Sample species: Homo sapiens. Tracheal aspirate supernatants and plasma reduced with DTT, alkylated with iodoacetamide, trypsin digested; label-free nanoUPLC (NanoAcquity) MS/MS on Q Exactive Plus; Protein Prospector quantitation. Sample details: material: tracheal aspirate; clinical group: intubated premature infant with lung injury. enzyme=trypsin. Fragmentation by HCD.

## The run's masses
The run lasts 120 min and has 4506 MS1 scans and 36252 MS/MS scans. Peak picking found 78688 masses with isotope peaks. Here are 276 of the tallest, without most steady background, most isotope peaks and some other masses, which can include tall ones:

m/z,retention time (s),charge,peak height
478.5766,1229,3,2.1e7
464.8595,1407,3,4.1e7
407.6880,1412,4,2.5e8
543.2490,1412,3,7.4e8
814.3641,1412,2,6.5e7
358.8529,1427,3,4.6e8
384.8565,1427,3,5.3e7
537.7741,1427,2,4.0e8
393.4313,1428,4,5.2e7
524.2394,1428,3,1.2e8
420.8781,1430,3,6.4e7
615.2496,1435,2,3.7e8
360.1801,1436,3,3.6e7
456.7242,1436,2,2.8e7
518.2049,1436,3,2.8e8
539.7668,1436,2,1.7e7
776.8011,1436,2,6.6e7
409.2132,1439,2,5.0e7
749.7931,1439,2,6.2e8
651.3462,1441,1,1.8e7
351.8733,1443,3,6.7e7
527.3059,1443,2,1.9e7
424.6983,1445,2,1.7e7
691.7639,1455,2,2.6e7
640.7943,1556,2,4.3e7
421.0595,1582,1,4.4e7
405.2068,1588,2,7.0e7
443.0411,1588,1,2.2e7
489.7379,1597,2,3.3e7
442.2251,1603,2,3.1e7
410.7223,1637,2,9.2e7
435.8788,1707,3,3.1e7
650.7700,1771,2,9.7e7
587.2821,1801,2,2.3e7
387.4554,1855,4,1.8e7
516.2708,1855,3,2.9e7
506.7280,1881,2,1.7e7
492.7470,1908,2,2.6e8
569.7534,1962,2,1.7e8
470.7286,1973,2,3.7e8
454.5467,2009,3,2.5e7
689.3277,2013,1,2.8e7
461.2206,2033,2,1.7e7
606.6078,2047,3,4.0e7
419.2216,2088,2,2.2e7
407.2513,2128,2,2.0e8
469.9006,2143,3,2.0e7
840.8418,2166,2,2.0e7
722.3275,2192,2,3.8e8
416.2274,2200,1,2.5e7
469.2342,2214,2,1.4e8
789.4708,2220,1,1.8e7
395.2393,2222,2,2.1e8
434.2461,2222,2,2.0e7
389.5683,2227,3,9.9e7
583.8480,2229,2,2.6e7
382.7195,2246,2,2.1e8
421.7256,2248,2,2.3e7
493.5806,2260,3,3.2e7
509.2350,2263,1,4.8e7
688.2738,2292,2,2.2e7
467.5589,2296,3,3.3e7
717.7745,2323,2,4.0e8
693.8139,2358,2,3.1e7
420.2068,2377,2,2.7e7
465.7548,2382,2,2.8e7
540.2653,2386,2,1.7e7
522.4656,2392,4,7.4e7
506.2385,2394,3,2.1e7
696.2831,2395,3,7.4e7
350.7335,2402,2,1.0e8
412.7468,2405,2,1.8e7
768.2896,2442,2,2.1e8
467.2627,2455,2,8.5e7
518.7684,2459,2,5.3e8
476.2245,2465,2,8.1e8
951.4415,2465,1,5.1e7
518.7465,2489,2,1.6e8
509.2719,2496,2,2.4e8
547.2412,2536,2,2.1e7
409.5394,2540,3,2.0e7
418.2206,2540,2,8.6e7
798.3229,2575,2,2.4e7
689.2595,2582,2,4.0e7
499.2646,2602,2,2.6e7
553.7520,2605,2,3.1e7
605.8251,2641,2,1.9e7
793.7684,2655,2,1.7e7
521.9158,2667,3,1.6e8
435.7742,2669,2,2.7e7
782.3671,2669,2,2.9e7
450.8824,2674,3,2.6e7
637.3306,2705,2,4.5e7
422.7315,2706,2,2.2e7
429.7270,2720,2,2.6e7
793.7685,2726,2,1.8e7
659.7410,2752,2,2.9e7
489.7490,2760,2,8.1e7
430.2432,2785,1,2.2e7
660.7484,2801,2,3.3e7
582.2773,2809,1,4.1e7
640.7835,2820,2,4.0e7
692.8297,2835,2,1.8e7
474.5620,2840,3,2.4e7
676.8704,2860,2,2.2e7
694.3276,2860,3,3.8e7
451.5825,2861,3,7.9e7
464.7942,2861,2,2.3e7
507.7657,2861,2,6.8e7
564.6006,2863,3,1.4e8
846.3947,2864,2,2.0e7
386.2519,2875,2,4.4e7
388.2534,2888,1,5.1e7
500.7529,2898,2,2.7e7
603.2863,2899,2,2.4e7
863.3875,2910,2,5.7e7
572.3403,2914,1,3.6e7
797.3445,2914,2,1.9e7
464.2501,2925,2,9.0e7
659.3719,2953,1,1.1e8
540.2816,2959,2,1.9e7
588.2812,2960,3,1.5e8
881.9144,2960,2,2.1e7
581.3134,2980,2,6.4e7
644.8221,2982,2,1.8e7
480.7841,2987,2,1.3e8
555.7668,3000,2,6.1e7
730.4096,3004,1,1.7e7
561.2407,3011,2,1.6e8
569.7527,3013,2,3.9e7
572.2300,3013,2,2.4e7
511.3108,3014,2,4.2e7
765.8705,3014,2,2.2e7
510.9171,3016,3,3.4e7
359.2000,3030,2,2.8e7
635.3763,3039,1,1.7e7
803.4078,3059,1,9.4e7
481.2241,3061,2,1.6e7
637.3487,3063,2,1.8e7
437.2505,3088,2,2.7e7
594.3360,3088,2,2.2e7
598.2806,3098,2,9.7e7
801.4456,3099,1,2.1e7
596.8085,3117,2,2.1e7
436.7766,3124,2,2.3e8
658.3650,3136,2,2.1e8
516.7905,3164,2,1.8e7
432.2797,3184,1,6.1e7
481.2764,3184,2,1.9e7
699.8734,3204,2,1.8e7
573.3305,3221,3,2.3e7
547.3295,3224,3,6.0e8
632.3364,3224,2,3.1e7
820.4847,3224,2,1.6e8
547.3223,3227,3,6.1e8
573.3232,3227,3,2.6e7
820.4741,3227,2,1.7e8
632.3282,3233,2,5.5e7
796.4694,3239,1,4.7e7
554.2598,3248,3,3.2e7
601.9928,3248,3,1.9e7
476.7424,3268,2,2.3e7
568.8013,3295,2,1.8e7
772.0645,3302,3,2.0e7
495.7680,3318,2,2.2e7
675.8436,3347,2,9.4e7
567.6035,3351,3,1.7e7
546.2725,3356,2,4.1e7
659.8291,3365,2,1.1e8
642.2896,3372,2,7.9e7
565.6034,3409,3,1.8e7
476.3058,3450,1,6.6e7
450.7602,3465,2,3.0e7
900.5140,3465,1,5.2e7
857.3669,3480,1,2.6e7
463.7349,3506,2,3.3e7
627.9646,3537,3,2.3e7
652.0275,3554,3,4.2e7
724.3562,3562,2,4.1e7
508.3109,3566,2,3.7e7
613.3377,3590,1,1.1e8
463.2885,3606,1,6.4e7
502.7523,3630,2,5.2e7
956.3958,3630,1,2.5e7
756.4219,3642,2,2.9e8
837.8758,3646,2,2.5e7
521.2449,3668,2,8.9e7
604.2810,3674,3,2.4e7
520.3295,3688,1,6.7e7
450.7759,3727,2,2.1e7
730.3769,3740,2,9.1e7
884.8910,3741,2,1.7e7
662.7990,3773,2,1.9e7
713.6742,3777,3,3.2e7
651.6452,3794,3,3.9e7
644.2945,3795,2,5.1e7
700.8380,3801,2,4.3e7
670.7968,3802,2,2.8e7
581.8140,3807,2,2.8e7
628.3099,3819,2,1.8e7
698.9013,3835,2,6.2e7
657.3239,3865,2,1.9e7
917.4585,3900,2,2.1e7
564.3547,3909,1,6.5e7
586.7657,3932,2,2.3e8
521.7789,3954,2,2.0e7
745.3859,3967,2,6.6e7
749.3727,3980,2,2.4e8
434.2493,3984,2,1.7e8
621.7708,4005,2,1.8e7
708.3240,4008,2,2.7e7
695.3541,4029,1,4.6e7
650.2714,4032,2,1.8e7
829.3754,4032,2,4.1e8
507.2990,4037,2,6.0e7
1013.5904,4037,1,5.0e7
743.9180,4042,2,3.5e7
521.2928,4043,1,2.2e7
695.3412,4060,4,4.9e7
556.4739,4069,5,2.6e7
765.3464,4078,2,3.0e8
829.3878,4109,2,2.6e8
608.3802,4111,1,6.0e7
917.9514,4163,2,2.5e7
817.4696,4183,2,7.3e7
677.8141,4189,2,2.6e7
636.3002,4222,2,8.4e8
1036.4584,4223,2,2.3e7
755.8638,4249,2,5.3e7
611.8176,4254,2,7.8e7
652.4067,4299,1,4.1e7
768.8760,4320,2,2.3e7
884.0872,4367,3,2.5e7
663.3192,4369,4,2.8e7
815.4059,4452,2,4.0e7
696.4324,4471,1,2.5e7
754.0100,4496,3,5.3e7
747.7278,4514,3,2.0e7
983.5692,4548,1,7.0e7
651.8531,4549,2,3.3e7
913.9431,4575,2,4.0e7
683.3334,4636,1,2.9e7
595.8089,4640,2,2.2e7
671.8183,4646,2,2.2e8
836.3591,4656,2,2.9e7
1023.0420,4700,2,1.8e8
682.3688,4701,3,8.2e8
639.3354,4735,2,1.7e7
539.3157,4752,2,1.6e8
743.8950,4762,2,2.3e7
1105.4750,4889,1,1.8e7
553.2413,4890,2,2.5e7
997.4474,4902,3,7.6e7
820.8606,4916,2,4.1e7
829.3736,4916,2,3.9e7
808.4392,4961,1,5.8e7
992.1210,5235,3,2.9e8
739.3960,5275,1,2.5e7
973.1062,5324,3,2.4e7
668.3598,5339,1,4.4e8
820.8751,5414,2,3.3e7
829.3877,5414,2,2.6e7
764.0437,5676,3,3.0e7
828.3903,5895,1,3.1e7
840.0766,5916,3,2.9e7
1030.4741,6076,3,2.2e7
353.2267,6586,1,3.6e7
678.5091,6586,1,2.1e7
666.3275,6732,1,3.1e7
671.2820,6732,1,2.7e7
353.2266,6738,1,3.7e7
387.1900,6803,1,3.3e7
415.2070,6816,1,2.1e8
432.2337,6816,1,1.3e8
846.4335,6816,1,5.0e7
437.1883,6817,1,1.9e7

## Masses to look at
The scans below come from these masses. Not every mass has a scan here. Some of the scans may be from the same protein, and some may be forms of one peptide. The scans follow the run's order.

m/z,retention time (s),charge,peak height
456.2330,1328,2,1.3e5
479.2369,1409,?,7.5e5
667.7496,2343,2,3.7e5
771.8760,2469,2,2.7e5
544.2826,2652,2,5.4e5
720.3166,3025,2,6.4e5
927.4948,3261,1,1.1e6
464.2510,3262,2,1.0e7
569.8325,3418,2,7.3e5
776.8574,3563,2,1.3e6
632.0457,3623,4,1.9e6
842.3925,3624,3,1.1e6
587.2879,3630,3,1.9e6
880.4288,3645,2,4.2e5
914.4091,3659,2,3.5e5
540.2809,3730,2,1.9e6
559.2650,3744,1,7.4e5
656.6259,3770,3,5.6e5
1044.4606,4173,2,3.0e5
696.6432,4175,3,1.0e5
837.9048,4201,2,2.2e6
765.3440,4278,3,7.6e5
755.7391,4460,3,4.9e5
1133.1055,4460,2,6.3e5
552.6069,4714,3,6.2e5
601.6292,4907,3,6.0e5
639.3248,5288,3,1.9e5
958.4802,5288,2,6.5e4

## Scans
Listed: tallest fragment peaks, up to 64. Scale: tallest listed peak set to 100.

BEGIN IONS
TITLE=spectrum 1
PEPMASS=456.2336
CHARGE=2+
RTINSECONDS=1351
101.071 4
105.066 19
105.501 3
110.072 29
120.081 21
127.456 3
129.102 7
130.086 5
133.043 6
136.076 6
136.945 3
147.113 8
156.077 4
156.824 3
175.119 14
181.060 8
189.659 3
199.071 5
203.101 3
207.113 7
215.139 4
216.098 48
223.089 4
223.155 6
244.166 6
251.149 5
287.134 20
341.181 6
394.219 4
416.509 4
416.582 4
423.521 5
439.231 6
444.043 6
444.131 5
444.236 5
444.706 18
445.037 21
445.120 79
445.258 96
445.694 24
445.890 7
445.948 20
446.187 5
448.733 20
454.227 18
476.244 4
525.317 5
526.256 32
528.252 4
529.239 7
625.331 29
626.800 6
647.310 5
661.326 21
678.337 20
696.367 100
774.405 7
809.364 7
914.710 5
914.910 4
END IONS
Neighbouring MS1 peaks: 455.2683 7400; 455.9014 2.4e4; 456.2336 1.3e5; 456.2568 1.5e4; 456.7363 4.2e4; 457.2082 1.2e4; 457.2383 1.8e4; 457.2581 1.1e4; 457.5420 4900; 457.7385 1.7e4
Sequences that fit:
1) SQAVSYTR 98%
From: IgGFc-binding protein (FCGBP, Q9Y6R7)
Peak identities:
175.119,y1+
439.231,y3+
625.331,y5+
696.367,y6+
216.098,b2+
287.134,b3+
199.071,b2-NH3+
101.071,imm(Q)
136.076,imm(Y)

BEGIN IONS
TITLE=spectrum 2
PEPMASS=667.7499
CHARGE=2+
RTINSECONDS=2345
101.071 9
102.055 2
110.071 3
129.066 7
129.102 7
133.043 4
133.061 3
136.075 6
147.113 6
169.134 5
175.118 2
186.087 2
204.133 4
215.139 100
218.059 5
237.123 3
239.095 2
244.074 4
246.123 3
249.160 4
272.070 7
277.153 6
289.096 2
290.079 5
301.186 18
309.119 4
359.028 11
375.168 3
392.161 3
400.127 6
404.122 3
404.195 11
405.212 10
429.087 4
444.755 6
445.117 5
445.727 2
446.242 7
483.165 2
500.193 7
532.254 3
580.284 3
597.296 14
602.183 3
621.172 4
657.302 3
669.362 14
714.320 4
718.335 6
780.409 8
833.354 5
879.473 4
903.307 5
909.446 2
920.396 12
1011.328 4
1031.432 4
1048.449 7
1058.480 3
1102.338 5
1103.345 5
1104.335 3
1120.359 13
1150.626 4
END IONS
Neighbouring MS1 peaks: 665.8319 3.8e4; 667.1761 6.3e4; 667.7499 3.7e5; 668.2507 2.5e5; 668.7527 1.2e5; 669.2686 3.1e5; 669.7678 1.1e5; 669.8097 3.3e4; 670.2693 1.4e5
Sequences that fit:
1) GC(+57.02)GEGC(+57.02)GPQGC(+57.02)PV 99%
From: IgGFc-binding protein (FCGBP, Q9Y6R7)
Peak identities:
215.139,y2+
375.168,y3+
657.302,y6+
714.320,y7+
218.059,b2+
404.122,b4+
621.172,b6+
903.307,b9+
1120.359,b11+
1102.338,b11-H2O+
101.071,imm(Q)
102.055,imm(E)
133.043,imm(C(cam))
1103.345,b11-H2O+ isotope

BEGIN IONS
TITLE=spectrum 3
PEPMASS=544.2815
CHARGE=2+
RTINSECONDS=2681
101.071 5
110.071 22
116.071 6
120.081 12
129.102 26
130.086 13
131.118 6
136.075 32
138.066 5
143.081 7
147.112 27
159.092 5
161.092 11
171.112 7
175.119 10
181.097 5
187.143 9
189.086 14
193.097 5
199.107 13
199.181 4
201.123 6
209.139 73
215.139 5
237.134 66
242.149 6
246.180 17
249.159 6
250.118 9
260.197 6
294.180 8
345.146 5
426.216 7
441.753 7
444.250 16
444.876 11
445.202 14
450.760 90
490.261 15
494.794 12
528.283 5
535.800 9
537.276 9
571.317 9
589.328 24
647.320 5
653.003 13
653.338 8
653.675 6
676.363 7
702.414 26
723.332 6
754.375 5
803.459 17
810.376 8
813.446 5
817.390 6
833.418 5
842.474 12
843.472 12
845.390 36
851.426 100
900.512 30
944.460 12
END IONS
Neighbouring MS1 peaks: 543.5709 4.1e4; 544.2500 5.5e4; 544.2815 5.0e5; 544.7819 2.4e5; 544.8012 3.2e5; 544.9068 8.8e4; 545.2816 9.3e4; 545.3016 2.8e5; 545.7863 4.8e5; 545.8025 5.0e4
Sequences that fit:
1) HVPPESFFK 99%
From: IgGFc-binding protein (FCGBP, Q9Y6R7)
Peak identities:
147.112,y1+
294.180,y2+
528.283,y4+
754.375,y6+
851.426,y7+
426.216,y7++
237.134,b2+
129.102,y1-H2O+
130.086,y1-NH3+
833.418,y7-H2O+
209.139,a2+
110.071,imm(H)
120.081,imm(F)

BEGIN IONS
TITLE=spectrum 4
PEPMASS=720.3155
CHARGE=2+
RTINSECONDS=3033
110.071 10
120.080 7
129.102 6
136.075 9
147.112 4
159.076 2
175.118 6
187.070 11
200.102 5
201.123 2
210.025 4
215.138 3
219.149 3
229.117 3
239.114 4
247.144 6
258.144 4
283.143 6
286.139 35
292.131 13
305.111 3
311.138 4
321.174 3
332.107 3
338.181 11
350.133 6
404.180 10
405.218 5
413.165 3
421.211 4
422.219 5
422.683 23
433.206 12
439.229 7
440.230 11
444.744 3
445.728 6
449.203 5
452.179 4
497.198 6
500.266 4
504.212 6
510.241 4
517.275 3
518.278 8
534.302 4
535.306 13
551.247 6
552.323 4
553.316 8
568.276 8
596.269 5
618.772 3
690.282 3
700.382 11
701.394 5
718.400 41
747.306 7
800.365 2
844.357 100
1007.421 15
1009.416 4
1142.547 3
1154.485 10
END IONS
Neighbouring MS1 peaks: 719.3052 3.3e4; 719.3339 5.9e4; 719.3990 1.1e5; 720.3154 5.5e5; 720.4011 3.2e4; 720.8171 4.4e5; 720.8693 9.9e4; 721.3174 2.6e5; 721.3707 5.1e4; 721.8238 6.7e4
Sequences that fit:
1) GEVFYPGPEC(+57.02)ER 99%
From: IgGFc-binding protein (FCGBP, Q9Y6R7)
Peak identities:
175.118,y1+
690.282,y5+
747.306,y6+
844.357,y7+
422.683,y7++
1007.421,y8+
504.212,y8++
1154.485,y9+
187.070,b2+
286.139,b3+
433.206,b4+
596.269,b5+
618.772,y10-NH3++
159.076,a2+
258.144,a3+
568.276,a5+
201.123,int. EV-CO
219.149,int. VF-CO
229.117,int. EV
247.144,int. VF
283.143,int. FY-CO
311.138,int. FY
120.080,imm(F)
136.075,imm(Y)

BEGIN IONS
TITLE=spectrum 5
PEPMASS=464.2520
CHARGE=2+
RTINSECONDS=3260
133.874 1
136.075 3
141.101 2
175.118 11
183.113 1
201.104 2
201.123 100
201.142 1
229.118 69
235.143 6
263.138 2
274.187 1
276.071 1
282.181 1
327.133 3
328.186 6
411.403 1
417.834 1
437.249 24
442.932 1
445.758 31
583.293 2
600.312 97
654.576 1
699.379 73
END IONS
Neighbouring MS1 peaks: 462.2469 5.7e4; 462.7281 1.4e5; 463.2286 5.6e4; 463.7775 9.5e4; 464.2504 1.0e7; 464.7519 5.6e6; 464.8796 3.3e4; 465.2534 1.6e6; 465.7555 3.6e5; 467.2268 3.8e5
Sequences that fit:
1) DLVYYVR 99%
From: IgGFc-binding protein (FCGBP, Q9Y6R7)
Peak identities:
175.118,y1+
274.187,y2+
437.249,y3+
600.312,y4+
699.379,y5+
229.118,b2+
328.186,b3+
201.123,a2+
235.143,int. VY-CO
263.138,int. VY
327.133,int. YY
136.075,imm(Y)

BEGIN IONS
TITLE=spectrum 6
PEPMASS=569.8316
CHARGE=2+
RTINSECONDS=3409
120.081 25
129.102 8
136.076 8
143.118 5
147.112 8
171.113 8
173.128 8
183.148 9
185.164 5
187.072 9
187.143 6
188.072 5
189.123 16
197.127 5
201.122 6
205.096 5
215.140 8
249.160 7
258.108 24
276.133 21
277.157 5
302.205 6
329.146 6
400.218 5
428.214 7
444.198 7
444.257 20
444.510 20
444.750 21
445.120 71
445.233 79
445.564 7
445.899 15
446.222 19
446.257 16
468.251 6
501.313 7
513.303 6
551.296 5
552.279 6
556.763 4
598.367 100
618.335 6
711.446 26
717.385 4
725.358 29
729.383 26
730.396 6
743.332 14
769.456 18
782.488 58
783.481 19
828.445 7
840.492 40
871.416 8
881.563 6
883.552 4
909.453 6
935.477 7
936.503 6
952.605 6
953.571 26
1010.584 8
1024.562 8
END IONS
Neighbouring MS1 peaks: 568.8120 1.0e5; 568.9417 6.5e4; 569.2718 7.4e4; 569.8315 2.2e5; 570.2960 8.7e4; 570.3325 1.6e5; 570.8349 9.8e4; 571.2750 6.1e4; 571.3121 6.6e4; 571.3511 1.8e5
Sequences that fit:
1) GEAVALPVAVGR 99%
From: IgGFc-binding protein (FCGBP, Q9Y6R7)
Peak identities:
501.313,y5+
598.367,y6+
711.446,y7+
782.488,y8+
881.563,y9+
187.072,b2+
258.108,b3+
428.214,b5+
400.218,a5+

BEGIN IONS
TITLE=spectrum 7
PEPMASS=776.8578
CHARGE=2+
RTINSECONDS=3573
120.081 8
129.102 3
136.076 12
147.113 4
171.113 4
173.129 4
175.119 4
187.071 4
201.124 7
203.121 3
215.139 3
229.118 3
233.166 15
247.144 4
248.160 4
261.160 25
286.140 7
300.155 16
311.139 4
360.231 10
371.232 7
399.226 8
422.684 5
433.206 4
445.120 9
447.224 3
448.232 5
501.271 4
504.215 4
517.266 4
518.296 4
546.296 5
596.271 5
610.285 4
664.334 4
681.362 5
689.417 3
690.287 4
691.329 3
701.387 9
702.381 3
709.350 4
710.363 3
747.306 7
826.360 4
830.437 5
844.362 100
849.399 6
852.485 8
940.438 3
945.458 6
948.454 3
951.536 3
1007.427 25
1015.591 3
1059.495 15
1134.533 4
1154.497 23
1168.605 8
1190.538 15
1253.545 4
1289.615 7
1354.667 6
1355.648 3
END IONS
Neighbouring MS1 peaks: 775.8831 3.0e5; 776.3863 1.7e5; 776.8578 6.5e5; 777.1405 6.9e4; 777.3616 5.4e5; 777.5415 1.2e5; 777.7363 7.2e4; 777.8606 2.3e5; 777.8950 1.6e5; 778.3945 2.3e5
Compared with scan 4, the neutral mass is about 113.08 Da heavier. Shared peaks include scan 4's y1+, y5+, y6+, y7+, y7++, y8+, y8++ and y9+. Shifted by that mass: scan 4's b2+ to 300.155 (b3+ here), b3+ to 399.226 (b4+ here), b4+ to 546.296 (b5+ here), b5+ to 709.350 (b6+ here).
Sequences that fit:
1) LGEVFYPGPEC(+57.02)ER 99%
From: IgGFc-binding protein (FCGBP, Q9Y6R7)
Peak identities:
175.119,y1+
690.287,y5+
747.306,y6+
844.362,y7+
422.684,y7++
1007.427,y8+
504.215,y8++
1154.497,y9+
1253.545,y10+
171.113,b2+
300.155,b3+
399.226,b4+
546.296,b5+
709.350,b6+
826.360,y7-H2O+
371.232,a4+
518.296,a5+
681.362,a6+
187.071,int. GE
201.124,int. EV-CO
229.118,int. EV
247.144,int. VF
286.140,int. GEV
311.139,int. FY
433.206,int. GEVF
120.081,imm(F)
136.076,imm(Y)

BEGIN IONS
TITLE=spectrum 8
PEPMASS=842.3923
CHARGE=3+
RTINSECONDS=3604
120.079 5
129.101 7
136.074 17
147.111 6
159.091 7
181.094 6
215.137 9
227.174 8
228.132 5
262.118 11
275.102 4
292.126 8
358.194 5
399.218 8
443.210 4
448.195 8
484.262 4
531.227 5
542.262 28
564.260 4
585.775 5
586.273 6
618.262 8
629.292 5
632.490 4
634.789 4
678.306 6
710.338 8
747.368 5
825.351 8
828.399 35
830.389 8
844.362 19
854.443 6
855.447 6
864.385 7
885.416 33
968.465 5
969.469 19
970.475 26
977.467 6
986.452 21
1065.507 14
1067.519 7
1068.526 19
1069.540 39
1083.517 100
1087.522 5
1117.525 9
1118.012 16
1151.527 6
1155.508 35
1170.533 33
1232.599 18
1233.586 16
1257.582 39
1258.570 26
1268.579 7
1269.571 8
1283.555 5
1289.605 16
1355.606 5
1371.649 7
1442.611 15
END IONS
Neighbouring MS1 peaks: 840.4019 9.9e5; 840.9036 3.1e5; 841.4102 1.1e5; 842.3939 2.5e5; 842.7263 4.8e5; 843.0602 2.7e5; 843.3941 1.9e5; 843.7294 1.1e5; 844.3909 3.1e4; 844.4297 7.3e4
Sequences that fit:
1) YQKEEFC(+57.02)GLLSSPTGPLSSC(+57.02)HK 99%
From: IgGFc-binding protein (FCGBP, Q9Y6R7)
Peak identities:
147.111,y1+
531.227,y4+
618.262,y5+
828.399,y7+
885.416,y8+
443.210,y8++
986.452,y9+
1083.517,y10+
542.262,y10++
1170.533,y11+
585.775,y11++
1257.582,y12+
629.292,y12++
1117.525,y20++
292.126,b2+
678.306,b5+
1155.508,b9+
1268.579,b10+
634.789,b10++
1355.606,b11+
129.101,y1-H2O+
968.465,y9-H2O+
1065.507,y10-H2O+
275.102,b2-NH3+
227.174,int. LL
120.079,imm(F)
136.074,imm(Y)
586.273,y11++ isotope

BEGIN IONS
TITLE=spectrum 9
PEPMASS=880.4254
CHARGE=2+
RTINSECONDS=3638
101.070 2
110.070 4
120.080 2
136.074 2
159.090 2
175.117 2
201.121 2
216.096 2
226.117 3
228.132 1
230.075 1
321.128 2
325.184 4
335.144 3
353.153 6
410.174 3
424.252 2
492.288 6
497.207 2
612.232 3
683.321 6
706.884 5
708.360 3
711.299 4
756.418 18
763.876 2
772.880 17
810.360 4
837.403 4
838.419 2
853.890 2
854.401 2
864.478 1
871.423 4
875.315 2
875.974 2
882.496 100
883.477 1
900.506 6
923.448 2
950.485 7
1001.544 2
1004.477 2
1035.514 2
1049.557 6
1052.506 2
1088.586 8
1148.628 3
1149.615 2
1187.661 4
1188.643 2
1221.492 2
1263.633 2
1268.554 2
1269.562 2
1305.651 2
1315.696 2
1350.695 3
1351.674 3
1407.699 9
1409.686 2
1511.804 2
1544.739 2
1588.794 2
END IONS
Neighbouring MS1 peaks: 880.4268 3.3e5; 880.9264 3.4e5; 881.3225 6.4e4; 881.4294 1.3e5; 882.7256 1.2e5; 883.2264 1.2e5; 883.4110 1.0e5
Sequences that fit:
1) SQHGSDVVIETDFGLR 99%
From: IgGFc-binding protein (FCGBP, Q9Y6R7)
Peak identities:
175.117,y1+
492.288,y4+
708.360,y6+
837.403,y7+
950.485,y8+
1049.557,y9+
1148.628,y10+
1407.699,y13+
772.880,y14++
216.096,b2+
353.153,b3+
410.174,b4+
497.207,b5+
612.232,b6+
711.299,b7+
810.360,b8+
923.448,b9+
1268.554,b12+
763.876,y14-H2O++
335.144,b3-H2O+
871.423,precursor-H2O++
101.070,imm(Q)
110.070,imm(H)
120.080,imm(F)
1269.562,b12+ isotope

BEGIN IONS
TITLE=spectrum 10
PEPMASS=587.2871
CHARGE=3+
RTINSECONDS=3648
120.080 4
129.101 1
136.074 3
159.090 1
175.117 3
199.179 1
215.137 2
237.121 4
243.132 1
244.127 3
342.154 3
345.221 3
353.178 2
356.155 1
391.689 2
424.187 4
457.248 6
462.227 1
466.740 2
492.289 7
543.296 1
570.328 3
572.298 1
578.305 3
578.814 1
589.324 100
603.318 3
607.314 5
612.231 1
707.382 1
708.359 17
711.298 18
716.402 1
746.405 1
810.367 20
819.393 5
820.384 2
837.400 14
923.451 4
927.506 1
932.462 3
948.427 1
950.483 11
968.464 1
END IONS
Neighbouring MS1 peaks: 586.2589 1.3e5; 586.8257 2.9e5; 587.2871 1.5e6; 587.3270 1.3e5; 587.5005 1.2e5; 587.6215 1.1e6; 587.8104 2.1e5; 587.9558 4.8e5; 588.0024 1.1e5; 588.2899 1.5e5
Same neutral mass as scan 9, at another charge and at about the same time. The peaks in common include that scan's b7+, b8+, b9+, y1+, y4+, y6+, y7+ and y8+.
Sequences that fit:
1) SQHGSDVVIETDFGLR 99%
From: IgGFc-binding protein (FCGBP, Q9Y6R7)
Peak identities:
175.117,y1+
345.221,y3+
492.289,y4+
607.314,y5+
708.359,y6+
837.400,y7+
950.483,y8+
612.231,b6+
711.298,b7+
356.155,b7++
810.367,b8+
923.451,b9+
462.227,b9++
819.393,y7-H2O+
466.740,y8-H2O++
215.137,int. IE-CO
243.132,int. IE
120.080,imm(F)

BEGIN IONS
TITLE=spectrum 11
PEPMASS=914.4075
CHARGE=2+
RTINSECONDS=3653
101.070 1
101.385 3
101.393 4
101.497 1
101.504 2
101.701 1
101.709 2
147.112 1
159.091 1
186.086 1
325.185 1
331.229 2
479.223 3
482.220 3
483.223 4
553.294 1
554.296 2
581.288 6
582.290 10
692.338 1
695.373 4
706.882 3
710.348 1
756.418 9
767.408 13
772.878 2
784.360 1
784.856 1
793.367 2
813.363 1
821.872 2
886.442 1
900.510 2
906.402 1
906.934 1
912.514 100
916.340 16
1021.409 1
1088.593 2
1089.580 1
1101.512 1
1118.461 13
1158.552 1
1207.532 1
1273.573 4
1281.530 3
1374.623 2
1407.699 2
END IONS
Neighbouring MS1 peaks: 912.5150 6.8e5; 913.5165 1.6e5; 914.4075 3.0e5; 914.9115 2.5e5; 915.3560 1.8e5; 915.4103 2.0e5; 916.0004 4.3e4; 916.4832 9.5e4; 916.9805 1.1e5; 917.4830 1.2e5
Sequences that fit:
1) LGQTFYPGPGC(+57.02)DSLC(+57.02)R 60%
From: IgGFc-binding protein (FCGBP, Q9Y6R7), if the peptide is right
Peak identities:
1021.409,y9+
1118.461,y10+
1281.530,y11+
710.348,b6+
692.338,b6-H2O+
101.070,imm(Q)

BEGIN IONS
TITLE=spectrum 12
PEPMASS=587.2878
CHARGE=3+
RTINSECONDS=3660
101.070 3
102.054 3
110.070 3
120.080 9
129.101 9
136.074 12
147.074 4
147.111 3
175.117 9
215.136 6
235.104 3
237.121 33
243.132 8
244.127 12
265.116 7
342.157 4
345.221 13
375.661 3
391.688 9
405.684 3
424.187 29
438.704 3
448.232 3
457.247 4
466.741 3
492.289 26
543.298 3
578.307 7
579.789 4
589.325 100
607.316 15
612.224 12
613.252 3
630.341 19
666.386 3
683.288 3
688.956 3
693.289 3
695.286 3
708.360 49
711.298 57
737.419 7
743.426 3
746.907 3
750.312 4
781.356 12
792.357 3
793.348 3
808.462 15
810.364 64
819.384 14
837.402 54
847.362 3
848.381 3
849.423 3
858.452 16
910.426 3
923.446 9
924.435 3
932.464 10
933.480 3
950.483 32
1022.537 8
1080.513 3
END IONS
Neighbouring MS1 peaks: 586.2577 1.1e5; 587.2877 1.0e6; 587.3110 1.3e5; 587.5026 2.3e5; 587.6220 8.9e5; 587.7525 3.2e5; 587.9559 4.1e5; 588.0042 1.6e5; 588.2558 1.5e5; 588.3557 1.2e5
Same precursor as scan 10 and at about the same time. The peaks in common include that scan's b9+, y1+, y3+, y4+, y5+, y6+, y7+ and y8+.
Sequences that fit:
1) SQHGSDVVIETDFGLR 99%
From: IgGFc-binding protein (FCGBP, Q9Y6R7)
Peak identities:
175.117,y1+
345.221,y3+
492.289,y4+
607.316,y5+
708.360,y6+
837.402,y7+
950.483,y8+
612.224,b6+
711.298,b7+
810.364,b8+
405.684,b8++
923.446,b9+
819.384,y7-H2O+
932.464,y8-H2O+
466.741,y8-H2O++
693.289,b7-H2O+
792.357,b8-H2O+
215.136,int. IE-CO
243.132,int. IE
101.070,imm(Q)
102.054,imm(E)
110.070,imm(H)
120.080,imm(F)

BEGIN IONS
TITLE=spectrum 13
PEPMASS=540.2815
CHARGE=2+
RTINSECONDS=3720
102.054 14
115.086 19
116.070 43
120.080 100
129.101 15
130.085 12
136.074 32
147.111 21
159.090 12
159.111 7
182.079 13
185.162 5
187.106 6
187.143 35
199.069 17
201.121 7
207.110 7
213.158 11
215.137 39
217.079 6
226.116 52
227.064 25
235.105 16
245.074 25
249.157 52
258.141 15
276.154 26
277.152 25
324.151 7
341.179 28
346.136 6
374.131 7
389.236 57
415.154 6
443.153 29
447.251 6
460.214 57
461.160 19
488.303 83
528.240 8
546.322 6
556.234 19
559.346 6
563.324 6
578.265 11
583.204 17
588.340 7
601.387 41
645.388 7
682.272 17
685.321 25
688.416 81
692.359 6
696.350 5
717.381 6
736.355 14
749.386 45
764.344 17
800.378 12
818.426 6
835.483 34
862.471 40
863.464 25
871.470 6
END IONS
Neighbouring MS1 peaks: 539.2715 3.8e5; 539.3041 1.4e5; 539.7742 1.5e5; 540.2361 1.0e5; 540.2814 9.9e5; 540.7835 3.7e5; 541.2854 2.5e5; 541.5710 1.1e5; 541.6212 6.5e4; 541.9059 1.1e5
Sequences that fit:
1) EDFSIVLEK 99%
From: IgGFc-binding protein (FCGBP, Q9Y6R7)
Peak identities:
147.111,y1+
276.154,y2+
389.236,y3+
488.303,y4+
601.387,y5+
688.416,y6+
835.483,y7+
245.074,b2+
129.101,y1-H2O+
130.085,y1-NH3+
258.141,y2-H2O+
227.064,b2-H2O+
374.131,b3-H2O+
461.160,b4-H2O+
102.054,a1+
217.079,a2+
120.080,imm(F)

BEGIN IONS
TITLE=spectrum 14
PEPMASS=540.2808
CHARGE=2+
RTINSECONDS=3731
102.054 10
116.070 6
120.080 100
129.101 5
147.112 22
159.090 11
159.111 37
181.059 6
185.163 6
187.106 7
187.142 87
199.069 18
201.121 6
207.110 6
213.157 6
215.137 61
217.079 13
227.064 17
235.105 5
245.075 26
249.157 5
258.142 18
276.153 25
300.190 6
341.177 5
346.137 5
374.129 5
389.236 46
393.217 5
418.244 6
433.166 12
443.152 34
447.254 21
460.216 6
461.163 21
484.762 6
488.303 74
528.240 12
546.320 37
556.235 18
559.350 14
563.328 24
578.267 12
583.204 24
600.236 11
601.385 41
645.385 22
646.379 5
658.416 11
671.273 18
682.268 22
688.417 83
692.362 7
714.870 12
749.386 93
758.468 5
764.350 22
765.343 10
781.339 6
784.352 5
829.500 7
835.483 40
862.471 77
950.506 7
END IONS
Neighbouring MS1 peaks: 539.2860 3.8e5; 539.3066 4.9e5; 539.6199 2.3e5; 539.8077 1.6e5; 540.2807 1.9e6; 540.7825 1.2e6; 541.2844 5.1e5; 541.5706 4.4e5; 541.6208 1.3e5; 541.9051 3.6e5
The same precursor as scan 13 and at about the same time. The peaks in common include scan 13's b2+, y1+, y2+, y3+, y4+, y5+, y6+ and y7+.
Sequences that fit:
1) EDFSIVLEK 99%
From: IgGFc-binding protein (FCGBP, Q9Y6R7)
Peak identities:
147.112,y1+
276.153,y2+
389.236,y3+
488.303,y4+
601.385,y5+
688.417,y6+
835.483,y7+
418.244,y7++
950.506,y8+
245.075,b2+
129.101,y1-H2O+
258.142,y2-H2O+
227.064,b2-H2O+
374.129,b3-H2O+
461.163,b4-H2O+
102.054,a1+
217.079,a2+
300.190,int. SIV
447.254,int. FSIV
120.080,imm(F)

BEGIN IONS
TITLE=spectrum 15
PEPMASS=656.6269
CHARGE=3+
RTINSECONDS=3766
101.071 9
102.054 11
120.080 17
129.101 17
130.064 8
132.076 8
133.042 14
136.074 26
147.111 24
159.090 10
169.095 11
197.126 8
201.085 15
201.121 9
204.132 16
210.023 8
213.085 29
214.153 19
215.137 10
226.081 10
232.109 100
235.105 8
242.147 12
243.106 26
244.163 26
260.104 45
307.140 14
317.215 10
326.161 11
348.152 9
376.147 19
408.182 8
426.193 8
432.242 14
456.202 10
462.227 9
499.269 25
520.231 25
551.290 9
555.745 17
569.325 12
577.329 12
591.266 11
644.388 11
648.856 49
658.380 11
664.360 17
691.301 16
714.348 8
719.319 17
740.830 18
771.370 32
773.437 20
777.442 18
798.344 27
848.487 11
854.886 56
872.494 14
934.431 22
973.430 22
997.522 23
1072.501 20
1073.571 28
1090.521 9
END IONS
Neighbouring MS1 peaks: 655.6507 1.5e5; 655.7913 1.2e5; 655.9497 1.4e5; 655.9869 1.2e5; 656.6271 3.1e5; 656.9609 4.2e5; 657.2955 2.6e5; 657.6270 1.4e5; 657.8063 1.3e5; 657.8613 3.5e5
Sequences that fit:
1) C(+57.02)VLDVC(+57.02)MGGGDRDILC(+57.02)K 90%
From: IgGFc-binding protein (FCGBP, Q9Y6R7)
Peak identities:
147.111,y1+
307.140,y2+
1090.521,y10+
691.301,y12++
740.830,y13++
798.344,y14++
854.886,y15++
260.104,b2+
129.101,y1-H2O+
1072.501,y10-H2O+
133.042,a1+
232.109,a2+

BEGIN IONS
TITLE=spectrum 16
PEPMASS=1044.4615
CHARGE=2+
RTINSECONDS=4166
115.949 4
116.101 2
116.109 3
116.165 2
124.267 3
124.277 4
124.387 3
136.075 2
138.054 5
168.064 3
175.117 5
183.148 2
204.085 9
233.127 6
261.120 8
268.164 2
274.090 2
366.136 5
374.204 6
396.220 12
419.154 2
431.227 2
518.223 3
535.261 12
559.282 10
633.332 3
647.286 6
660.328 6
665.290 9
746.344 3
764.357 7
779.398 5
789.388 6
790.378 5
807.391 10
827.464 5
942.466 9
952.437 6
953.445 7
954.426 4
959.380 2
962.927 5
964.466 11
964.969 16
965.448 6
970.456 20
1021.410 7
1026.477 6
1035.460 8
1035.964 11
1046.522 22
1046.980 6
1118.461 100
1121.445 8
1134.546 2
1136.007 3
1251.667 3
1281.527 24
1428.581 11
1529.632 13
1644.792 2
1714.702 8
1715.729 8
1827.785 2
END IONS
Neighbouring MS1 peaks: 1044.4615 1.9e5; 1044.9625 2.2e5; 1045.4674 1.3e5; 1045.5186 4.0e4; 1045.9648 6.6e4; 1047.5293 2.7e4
Sequences that fit:
1) YPLGQTFYPGPGC(+57.02)DSLC(+57.02)R 99%
From: IgGFc-binding protein (FCGBP, Q9Y6R7)
Peak identities:
175.117,y1+
535.261,y4+
1021.410,y9+
1118.461,y10+
1281.527,y11+
1428.581,y12+
1529.632,y13+
1714.702,y15+
1827.785,y16+
962.927,y17++
261.120,b2+
374.204,b3+
431.227,b4+
559.282,b5+
660.328,b6+
807.391,b7+
970.456,b8+
954.426,y17-NH3++
789.388,b7-H2O+
790.378,b7-NH3+
952.437,b8-H2O+
233.127,a2+
779.398,a7+
942.466,a8+
1035.460,precursor-H2O++
268.164,int. PLG
396.220,int. PLGQ
136.075,imm(Y)
1035.964,precursor-H2O++ isotope

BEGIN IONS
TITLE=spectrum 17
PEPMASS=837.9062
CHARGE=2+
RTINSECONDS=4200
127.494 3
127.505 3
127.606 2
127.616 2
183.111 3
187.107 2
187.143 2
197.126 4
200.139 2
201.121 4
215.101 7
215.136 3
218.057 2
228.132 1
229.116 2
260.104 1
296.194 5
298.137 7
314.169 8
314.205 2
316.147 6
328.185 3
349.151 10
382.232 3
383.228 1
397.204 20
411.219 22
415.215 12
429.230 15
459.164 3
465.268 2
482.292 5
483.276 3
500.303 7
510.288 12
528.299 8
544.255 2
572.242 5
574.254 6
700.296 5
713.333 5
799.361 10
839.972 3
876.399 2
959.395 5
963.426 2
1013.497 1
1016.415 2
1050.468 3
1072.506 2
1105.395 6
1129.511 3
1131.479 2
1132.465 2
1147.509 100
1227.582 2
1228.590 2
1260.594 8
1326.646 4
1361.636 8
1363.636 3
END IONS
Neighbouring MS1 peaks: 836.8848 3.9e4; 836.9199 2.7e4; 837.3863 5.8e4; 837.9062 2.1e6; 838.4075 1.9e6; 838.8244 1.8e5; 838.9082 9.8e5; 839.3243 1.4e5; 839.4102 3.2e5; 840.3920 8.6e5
Sequences that fit:
1) VDVTLPSSYHGAVC(+57.02)GL 99%
From: IgGFc-binding protein (FCGBP, Q9Y6R7)
Peak identities:
349.151,y3+
713.333,y7+
876.399,y8+
963.426,y9+
1050.468,y10+
1147.509,y11+
574.254,y11++
1260.594,y12+
1361.636,y13+
215.101,b2+
314.169,b3+
415.215,b4+
528.299,b5+
1227.582,b12+
1326.646,b13+
1129.511,y11-H2O+
397.204,b4-H2O+
510.288,b5-H2O+
187.107,a2+
500.303,a5+
183.111,int. VT-H2O
187.143,int. TL-CO
197.126,int. TL-H2O
201.121,int. VT
215.136,int. TL
218.057,int. C(+57.02)G
228.132,int. GAV
260.104,int. VC(+57.02)
296.194,int. VTL-H2O
298.137,int. DVT-H2O
314.205,int. VTL
316.147,int. DVT
429.230,int. DVTL
572.242,int. PSSYH
1228.590,b12+ isotope

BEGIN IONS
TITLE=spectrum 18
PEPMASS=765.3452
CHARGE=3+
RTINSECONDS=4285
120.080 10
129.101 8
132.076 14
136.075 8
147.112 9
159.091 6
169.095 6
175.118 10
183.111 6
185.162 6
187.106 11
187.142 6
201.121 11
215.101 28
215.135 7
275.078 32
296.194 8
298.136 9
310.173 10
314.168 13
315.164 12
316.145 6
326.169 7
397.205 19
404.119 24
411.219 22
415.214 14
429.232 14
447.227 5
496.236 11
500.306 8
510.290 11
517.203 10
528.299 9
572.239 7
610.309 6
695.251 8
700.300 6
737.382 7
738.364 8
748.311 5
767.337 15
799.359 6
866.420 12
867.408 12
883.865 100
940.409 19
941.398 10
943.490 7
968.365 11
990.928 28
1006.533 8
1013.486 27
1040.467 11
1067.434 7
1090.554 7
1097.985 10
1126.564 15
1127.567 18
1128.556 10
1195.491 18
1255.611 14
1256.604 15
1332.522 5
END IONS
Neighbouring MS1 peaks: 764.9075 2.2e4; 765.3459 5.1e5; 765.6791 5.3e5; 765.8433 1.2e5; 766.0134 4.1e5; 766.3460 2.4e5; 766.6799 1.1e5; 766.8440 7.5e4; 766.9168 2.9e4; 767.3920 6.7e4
Against scan 17, the neutral mass is about 619.22 Da heavier. Recurring here: that scan's b2+, b3+, b4+ and b5+. Moved by the same mass, divided by the ion's charge: scan 17's y3+ to 968.365 (y9+ here), y11++ to 883.865 (y17++ here).
Sequences that fit:
1) VDVTLPSSYHGAVCGLCGNMDR 99%
From: IgGFc-binding protein (FCGBP, Q9Y6R7)
Peak identities:
175.118,y1+
695.251,y6+
968.365,y9+
1067.434,y10+
1195.491,y12+
748.311,y14++
883.865,y17++
940.409,y18++
990.928,y19++
1040.467,y20++
1097.985,y21++
215.101,b2+
314.168,b3+
415.214,b4+
528.299,b5+
397.205,b4-H2O+
510.290,b5-H2O+
187.106,a2+
500.306,a5+
183.111,int. VT-H2O
187.142,int. TL-CO
201.121,int. VT
215.135,int. TL
275.078,int. CGN
429.232,int. DVTL
572.239,int. PSSYH
136.075,imm(Y)

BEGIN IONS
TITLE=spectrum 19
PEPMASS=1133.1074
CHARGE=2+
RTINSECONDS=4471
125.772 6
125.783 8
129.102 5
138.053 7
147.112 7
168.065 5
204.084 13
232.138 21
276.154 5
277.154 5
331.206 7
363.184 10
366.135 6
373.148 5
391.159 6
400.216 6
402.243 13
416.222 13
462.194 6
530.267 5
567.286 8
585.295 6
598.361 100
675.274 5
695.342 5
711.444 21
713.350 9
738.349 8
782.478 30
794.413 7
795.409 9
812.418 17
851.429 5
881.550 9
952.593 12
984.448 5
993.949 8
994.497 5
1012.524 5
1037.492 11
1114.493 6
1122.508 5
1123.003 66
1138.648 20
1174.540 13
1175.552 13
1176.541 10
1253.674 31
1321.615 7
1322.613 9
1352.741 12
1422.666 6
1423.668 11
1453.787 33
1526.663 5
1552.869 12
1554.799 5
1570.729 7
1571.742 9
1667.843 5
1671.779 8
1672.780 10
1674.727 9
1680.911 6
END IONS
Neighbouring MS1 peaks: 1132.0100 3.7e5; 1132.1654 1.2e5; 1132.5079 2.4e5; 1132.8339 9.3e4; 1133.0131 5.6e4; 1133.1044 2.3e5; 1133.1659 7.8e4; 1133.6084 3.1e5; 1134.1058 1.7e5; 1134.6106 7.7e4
Against scan 6, this peptide measures about 1126.55 Da heavier. Recurring here: scan 6's y6+, y7+, y8+ and y9+.
Sequences that fit:
1) SLAQGQQVTVDGEAVALPVAVGR 99%
From: IgGFc-binding protein (FCGBP, Q9Y6R7)
Peak identities:
232.138,y2+
331.206,y3+
402.243,y4+
598.361,y6+
711.444,y7+
782.478,y8+
881.550,y9+
952.593,y10+
1138.648,y12+
1253.674,y13+
1352.741,y14+
1453.787,y15+
1552.869,y16+
1680.911,y17+
400.216,b4+
585.295,b6+
713.350,b7+
812.418,b8+
1012.524,b10+
1667.843,b17+
567.286,b6-H2O+
695.342,b7-H2O+
794.413,b8-H2O+

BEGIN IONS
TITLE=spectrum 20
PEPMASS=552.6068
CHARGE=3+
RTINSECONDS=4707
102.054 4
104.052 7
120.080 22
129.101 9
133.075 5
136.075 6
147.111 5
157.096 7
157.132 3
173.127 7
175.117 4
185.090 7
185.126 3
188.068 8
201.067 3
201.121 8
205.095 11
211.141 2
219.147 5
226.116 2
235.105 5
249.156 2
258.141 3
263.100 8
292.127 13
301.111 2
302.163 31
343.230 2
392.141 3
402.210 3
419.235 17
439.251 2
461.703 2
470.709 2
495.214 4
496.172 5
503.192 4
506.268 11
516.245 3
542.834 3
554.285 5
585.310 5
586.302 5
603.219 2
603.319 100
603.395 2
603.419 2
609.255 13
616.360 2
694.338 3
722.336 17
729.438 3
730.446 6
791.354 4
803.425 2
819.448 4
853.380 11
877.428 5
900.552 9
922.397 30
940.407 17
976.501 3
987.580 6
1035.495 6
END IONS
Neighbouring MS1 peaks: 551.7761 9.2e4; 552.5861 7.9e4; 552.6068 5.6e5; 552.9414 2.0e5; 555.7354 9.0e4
Sequences that fit:
1) DGDAHLLMSIPSPFR 99%
From: IgGFc-binding protein (FCGBP, Q9Y6R7)
Peak identities:
175.117,y1+
419.235,y3+
506.268,y4+
603.319,y5+
302.163,y5++
803.425,y7+
496.172,b5+
609.255,b6+
722.336,b7+
853.380,b8+
940.407,b9+
470.709,b9++
402.210,y3-NH3+
585.310,y5-H2O+
922.397,b9-H2O+
461.703,b9-H2O++
157.096,int. PS-CO
173.127,int. SI-CO
185.090,int. PS
201.121,int. SI
211.141,int. IP
104.052,imm(M)
120.080,imm(F)

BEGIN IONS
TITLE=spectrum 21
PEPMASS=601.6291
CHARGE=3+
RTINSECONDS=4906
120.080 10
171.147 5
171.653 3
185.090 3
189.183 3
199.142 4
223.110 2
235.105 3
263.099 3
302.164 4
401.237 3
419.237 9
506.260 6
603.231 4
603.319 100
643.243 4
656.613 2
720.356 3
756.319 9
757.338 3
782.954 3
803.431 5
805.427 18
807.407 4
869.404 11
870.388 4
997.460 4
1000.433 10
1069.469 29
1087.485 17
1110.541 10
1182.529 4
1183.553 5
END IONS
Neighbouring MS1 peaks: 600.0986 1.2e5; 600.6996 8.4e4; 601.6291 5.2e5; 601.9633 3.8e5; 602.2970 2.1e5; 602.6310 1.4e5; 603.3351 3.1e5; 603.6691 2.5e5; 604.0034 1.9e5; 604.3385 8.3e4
Relative to scan 20, the neutral mass is about 147.07 Da heavier. The peaks in common include scan 20's y3+, y4+, y5+, y5++ and y7+. Moved by the same mass: that scan's b5+ to 643.243 (b6+ here), b6+ to 756.319 (b7+ here), b7+ to 869.404 (b8+ here), b8+ to 1000.433 (b9+ here), b9+ to 1087.485 (b10+ here).
Sequences that fit:
1) FDGDAHLLMSIPSPFR 99%
From: IgGFc-binding protein (FCGBP, Q9Y6R7)
Peak identities:
419.237,y3+
506.260,y4+
603.319,y5+
302.164,y5++
803.431,y7+
263.099,b2+
643.243,b6+
756.319,b7+
869.404,b8+
1000.433,b9+
1087.485,b10+
1069.469,b10-H2O+
1182.529,b11-H2O+
235.105,a2+
185.090,int. PS
120.080,imm(F)

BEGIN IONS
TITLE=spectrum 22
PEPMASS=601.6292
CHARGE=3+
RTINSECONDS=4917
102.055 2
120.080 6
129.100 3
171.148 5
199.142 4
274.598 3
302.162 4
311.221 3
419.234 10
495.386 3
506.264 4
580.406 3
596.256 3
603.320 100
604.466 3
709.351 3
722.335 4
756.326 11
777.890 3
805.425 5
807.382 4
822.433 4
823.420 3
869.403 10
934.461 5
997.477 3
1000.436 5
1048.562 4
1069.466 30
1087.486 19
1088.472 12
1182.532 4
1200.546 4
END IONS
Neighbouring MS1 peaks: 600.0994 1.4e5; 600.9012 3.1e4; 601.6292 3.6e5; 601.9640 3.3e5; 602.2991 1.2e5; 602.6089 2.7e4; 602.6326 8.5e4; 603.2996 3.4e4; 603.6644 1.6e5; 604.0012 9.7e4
The same precursor as scan 21 and at about the same time. Recurring here: that scan's b7+, b8+, b9+, b10+, y3+, y4+, y5+ and y5++.
Sequences that fit:
1) FDGDAHLLMSIPSPFR 90%
From: IgGFc-binding protein (FCGBP, Q9Y6R7)
Peak identities:
419.234,y3+
506.264,y4+
603.320,y5+
302.162,y5++
934.461,y8+
756.326,b7+
869.403,b8+
1000.436,b9+
1087.486,b10+
1200.546,b11+
1069.466,b10-H2O+
1182.532,b11-H2O+
120.080,imm(F)

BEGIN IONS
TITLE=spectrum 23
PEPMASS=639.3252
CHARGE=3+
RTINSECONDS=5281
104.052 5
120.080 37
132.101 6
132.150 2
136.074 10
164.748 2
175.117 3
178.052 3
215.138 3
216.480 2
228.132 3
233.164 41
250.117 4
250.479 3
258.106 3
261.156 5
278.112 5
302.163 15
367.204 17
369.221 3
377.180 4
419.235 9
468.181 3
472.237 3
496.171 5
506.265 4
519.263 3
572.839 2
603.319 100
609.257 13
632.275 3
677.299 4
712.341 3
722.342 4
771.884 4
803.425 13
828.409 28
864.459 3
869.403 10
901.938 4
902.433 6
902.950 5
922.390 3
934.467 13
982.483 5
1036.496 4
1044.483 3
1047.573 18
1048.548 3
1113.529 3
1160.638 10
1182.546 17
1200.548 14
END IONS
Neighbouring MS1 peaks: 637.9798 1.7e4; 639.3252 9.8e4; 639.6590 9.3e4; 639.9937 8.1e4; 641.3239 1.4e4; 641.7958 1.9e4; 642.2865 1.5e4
Relative to scan 22, the neutral mass is about 113.09 Da heavier. The peaks in common include that scan's y3+, y4+, y5+, y5++ and y8+. Moved by the same mass: that scan's b7+ to 869.403 (b8+ here), b8+ to 982.483 (b9+ here), b9+ to 1113.529 (b10+ here), b10+ to 1200.548 (b11+ here).
Sequences that fit:
1) LFDGDAHLLMSIPSPFR 99%
From: IgGFc-binding protein (FCGBP, Q9Y6R7)
Peak identities:
175.117,y1+
419.235,y3+
506.265,y4+
603.319,y5+
302.163,y5++
803.425,y7+
934.467,y8+
1160.638,y10+
828.409,y15++
901.938,y16++
261.156,b2+
869.403,b8+
982.483,b9+
1113.529,b10+
1200.548,b11+
1182.546,b11-H2O+
233.164,a2+
104.052,imm(M)
120.080,imm(F)
902.433,y16++ isotope

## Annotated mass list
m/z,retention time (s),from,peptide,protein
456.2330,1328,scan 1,SQAVSYTR,FCGBP
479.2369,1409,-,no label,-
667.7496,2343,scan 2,GC(+57.02)GEGC(+57.02)GPQGC(+57.02)PV,FCGBP
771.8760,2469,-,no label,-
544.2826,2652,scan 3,HVPPESFFK,FCGBP
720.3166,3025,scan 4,GEVFYPGPEC(+57.02)ER,FCGBP
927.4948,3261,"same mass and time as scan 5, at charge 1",DLVYYVR,FCGBP
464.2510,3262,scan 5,DLVYYVR,FCGBP
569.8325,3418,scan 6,GEAVALPVAVGR,FCGBP
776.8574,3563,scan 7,LGEVFYPGPEC(+57.02)ER,FCGBP
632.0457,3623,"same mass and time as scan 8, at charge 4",YQKEEFC(+57.02)GLLSSPTGPLSSC(+57.02)HK,FCGBP
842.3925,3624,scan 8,YQKEEFC(+57.02)GLLSSPTGPLSSC(+57.02)HK,FCGBP
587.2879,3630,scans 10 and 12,SQHGSDVVIETDFGLR,FCGBP
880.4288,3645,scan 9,SQHGSDVVIETDFGLR,FCGBP
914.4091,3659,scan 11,LGQTFYPGPGC(+57.02)DSLC(+57.02)R (uncertain),"FCGBP, if the peptide is right"
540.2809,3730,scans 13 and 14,EDFSIVLEK,FCGBP
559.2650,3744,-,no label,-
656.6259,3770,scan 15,C(+57.02)VLDVC(+57.02)MGGGDRDILC(+57.02)K,FCGBP
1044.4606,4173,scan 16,YPLGQTFYPGPGC(+57.02)DSLC(+57.02)R,FCGBP
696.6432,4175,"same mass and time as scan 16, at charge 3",YPLGQTFYPGPGC(+57.02)DSLC(+57.02)R,FCGBP
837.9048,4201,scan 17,VDVTLPSSYHGAVC(+57.02)GL,FCGBP
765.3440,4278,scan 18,VDVTLPSSYHGAVCGLCGNMDR,FCGBP
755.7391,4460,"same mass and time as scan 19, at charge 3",SLAQGQQVTVDGEAVALPVAVGR,FCGBP
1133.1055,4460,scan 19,SLAQGQQVTVDGEAVALPVAVGR,FCGBP
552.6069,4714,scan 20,DGDAHLLMSIPSPFR,FCGBP
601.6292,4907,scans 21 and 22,FDGDAHLLMSIPSPFR,FCGBP
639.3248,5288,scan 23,LFDGDAHLLMSIPSPFR,FCGBP
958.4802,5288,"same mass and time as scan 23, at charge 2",LFDGDAHLLMSIPSPFR,FCGBP

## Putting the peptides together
- Scans 1, 2, 3, 4, 5, 6, 7, 8, 9, 10, 12, 13, 14, 15, 16, 17, 18, 19, 20, 21, 22 and 23: 18 peptides of IgGFc-binding protein (FCGBP, Q9Y6R7). These scans cover residues 1350-1365, 1369-1375, 1455-1476, 1799-1820, 1895-1903, 1905-1921, 2123-2130, 2399-2416, 4803-4815, 4893-4901, 4920-4942, 4963-4979 and 5023-5035 of its 5405 residues. Scan 11 may belong here too.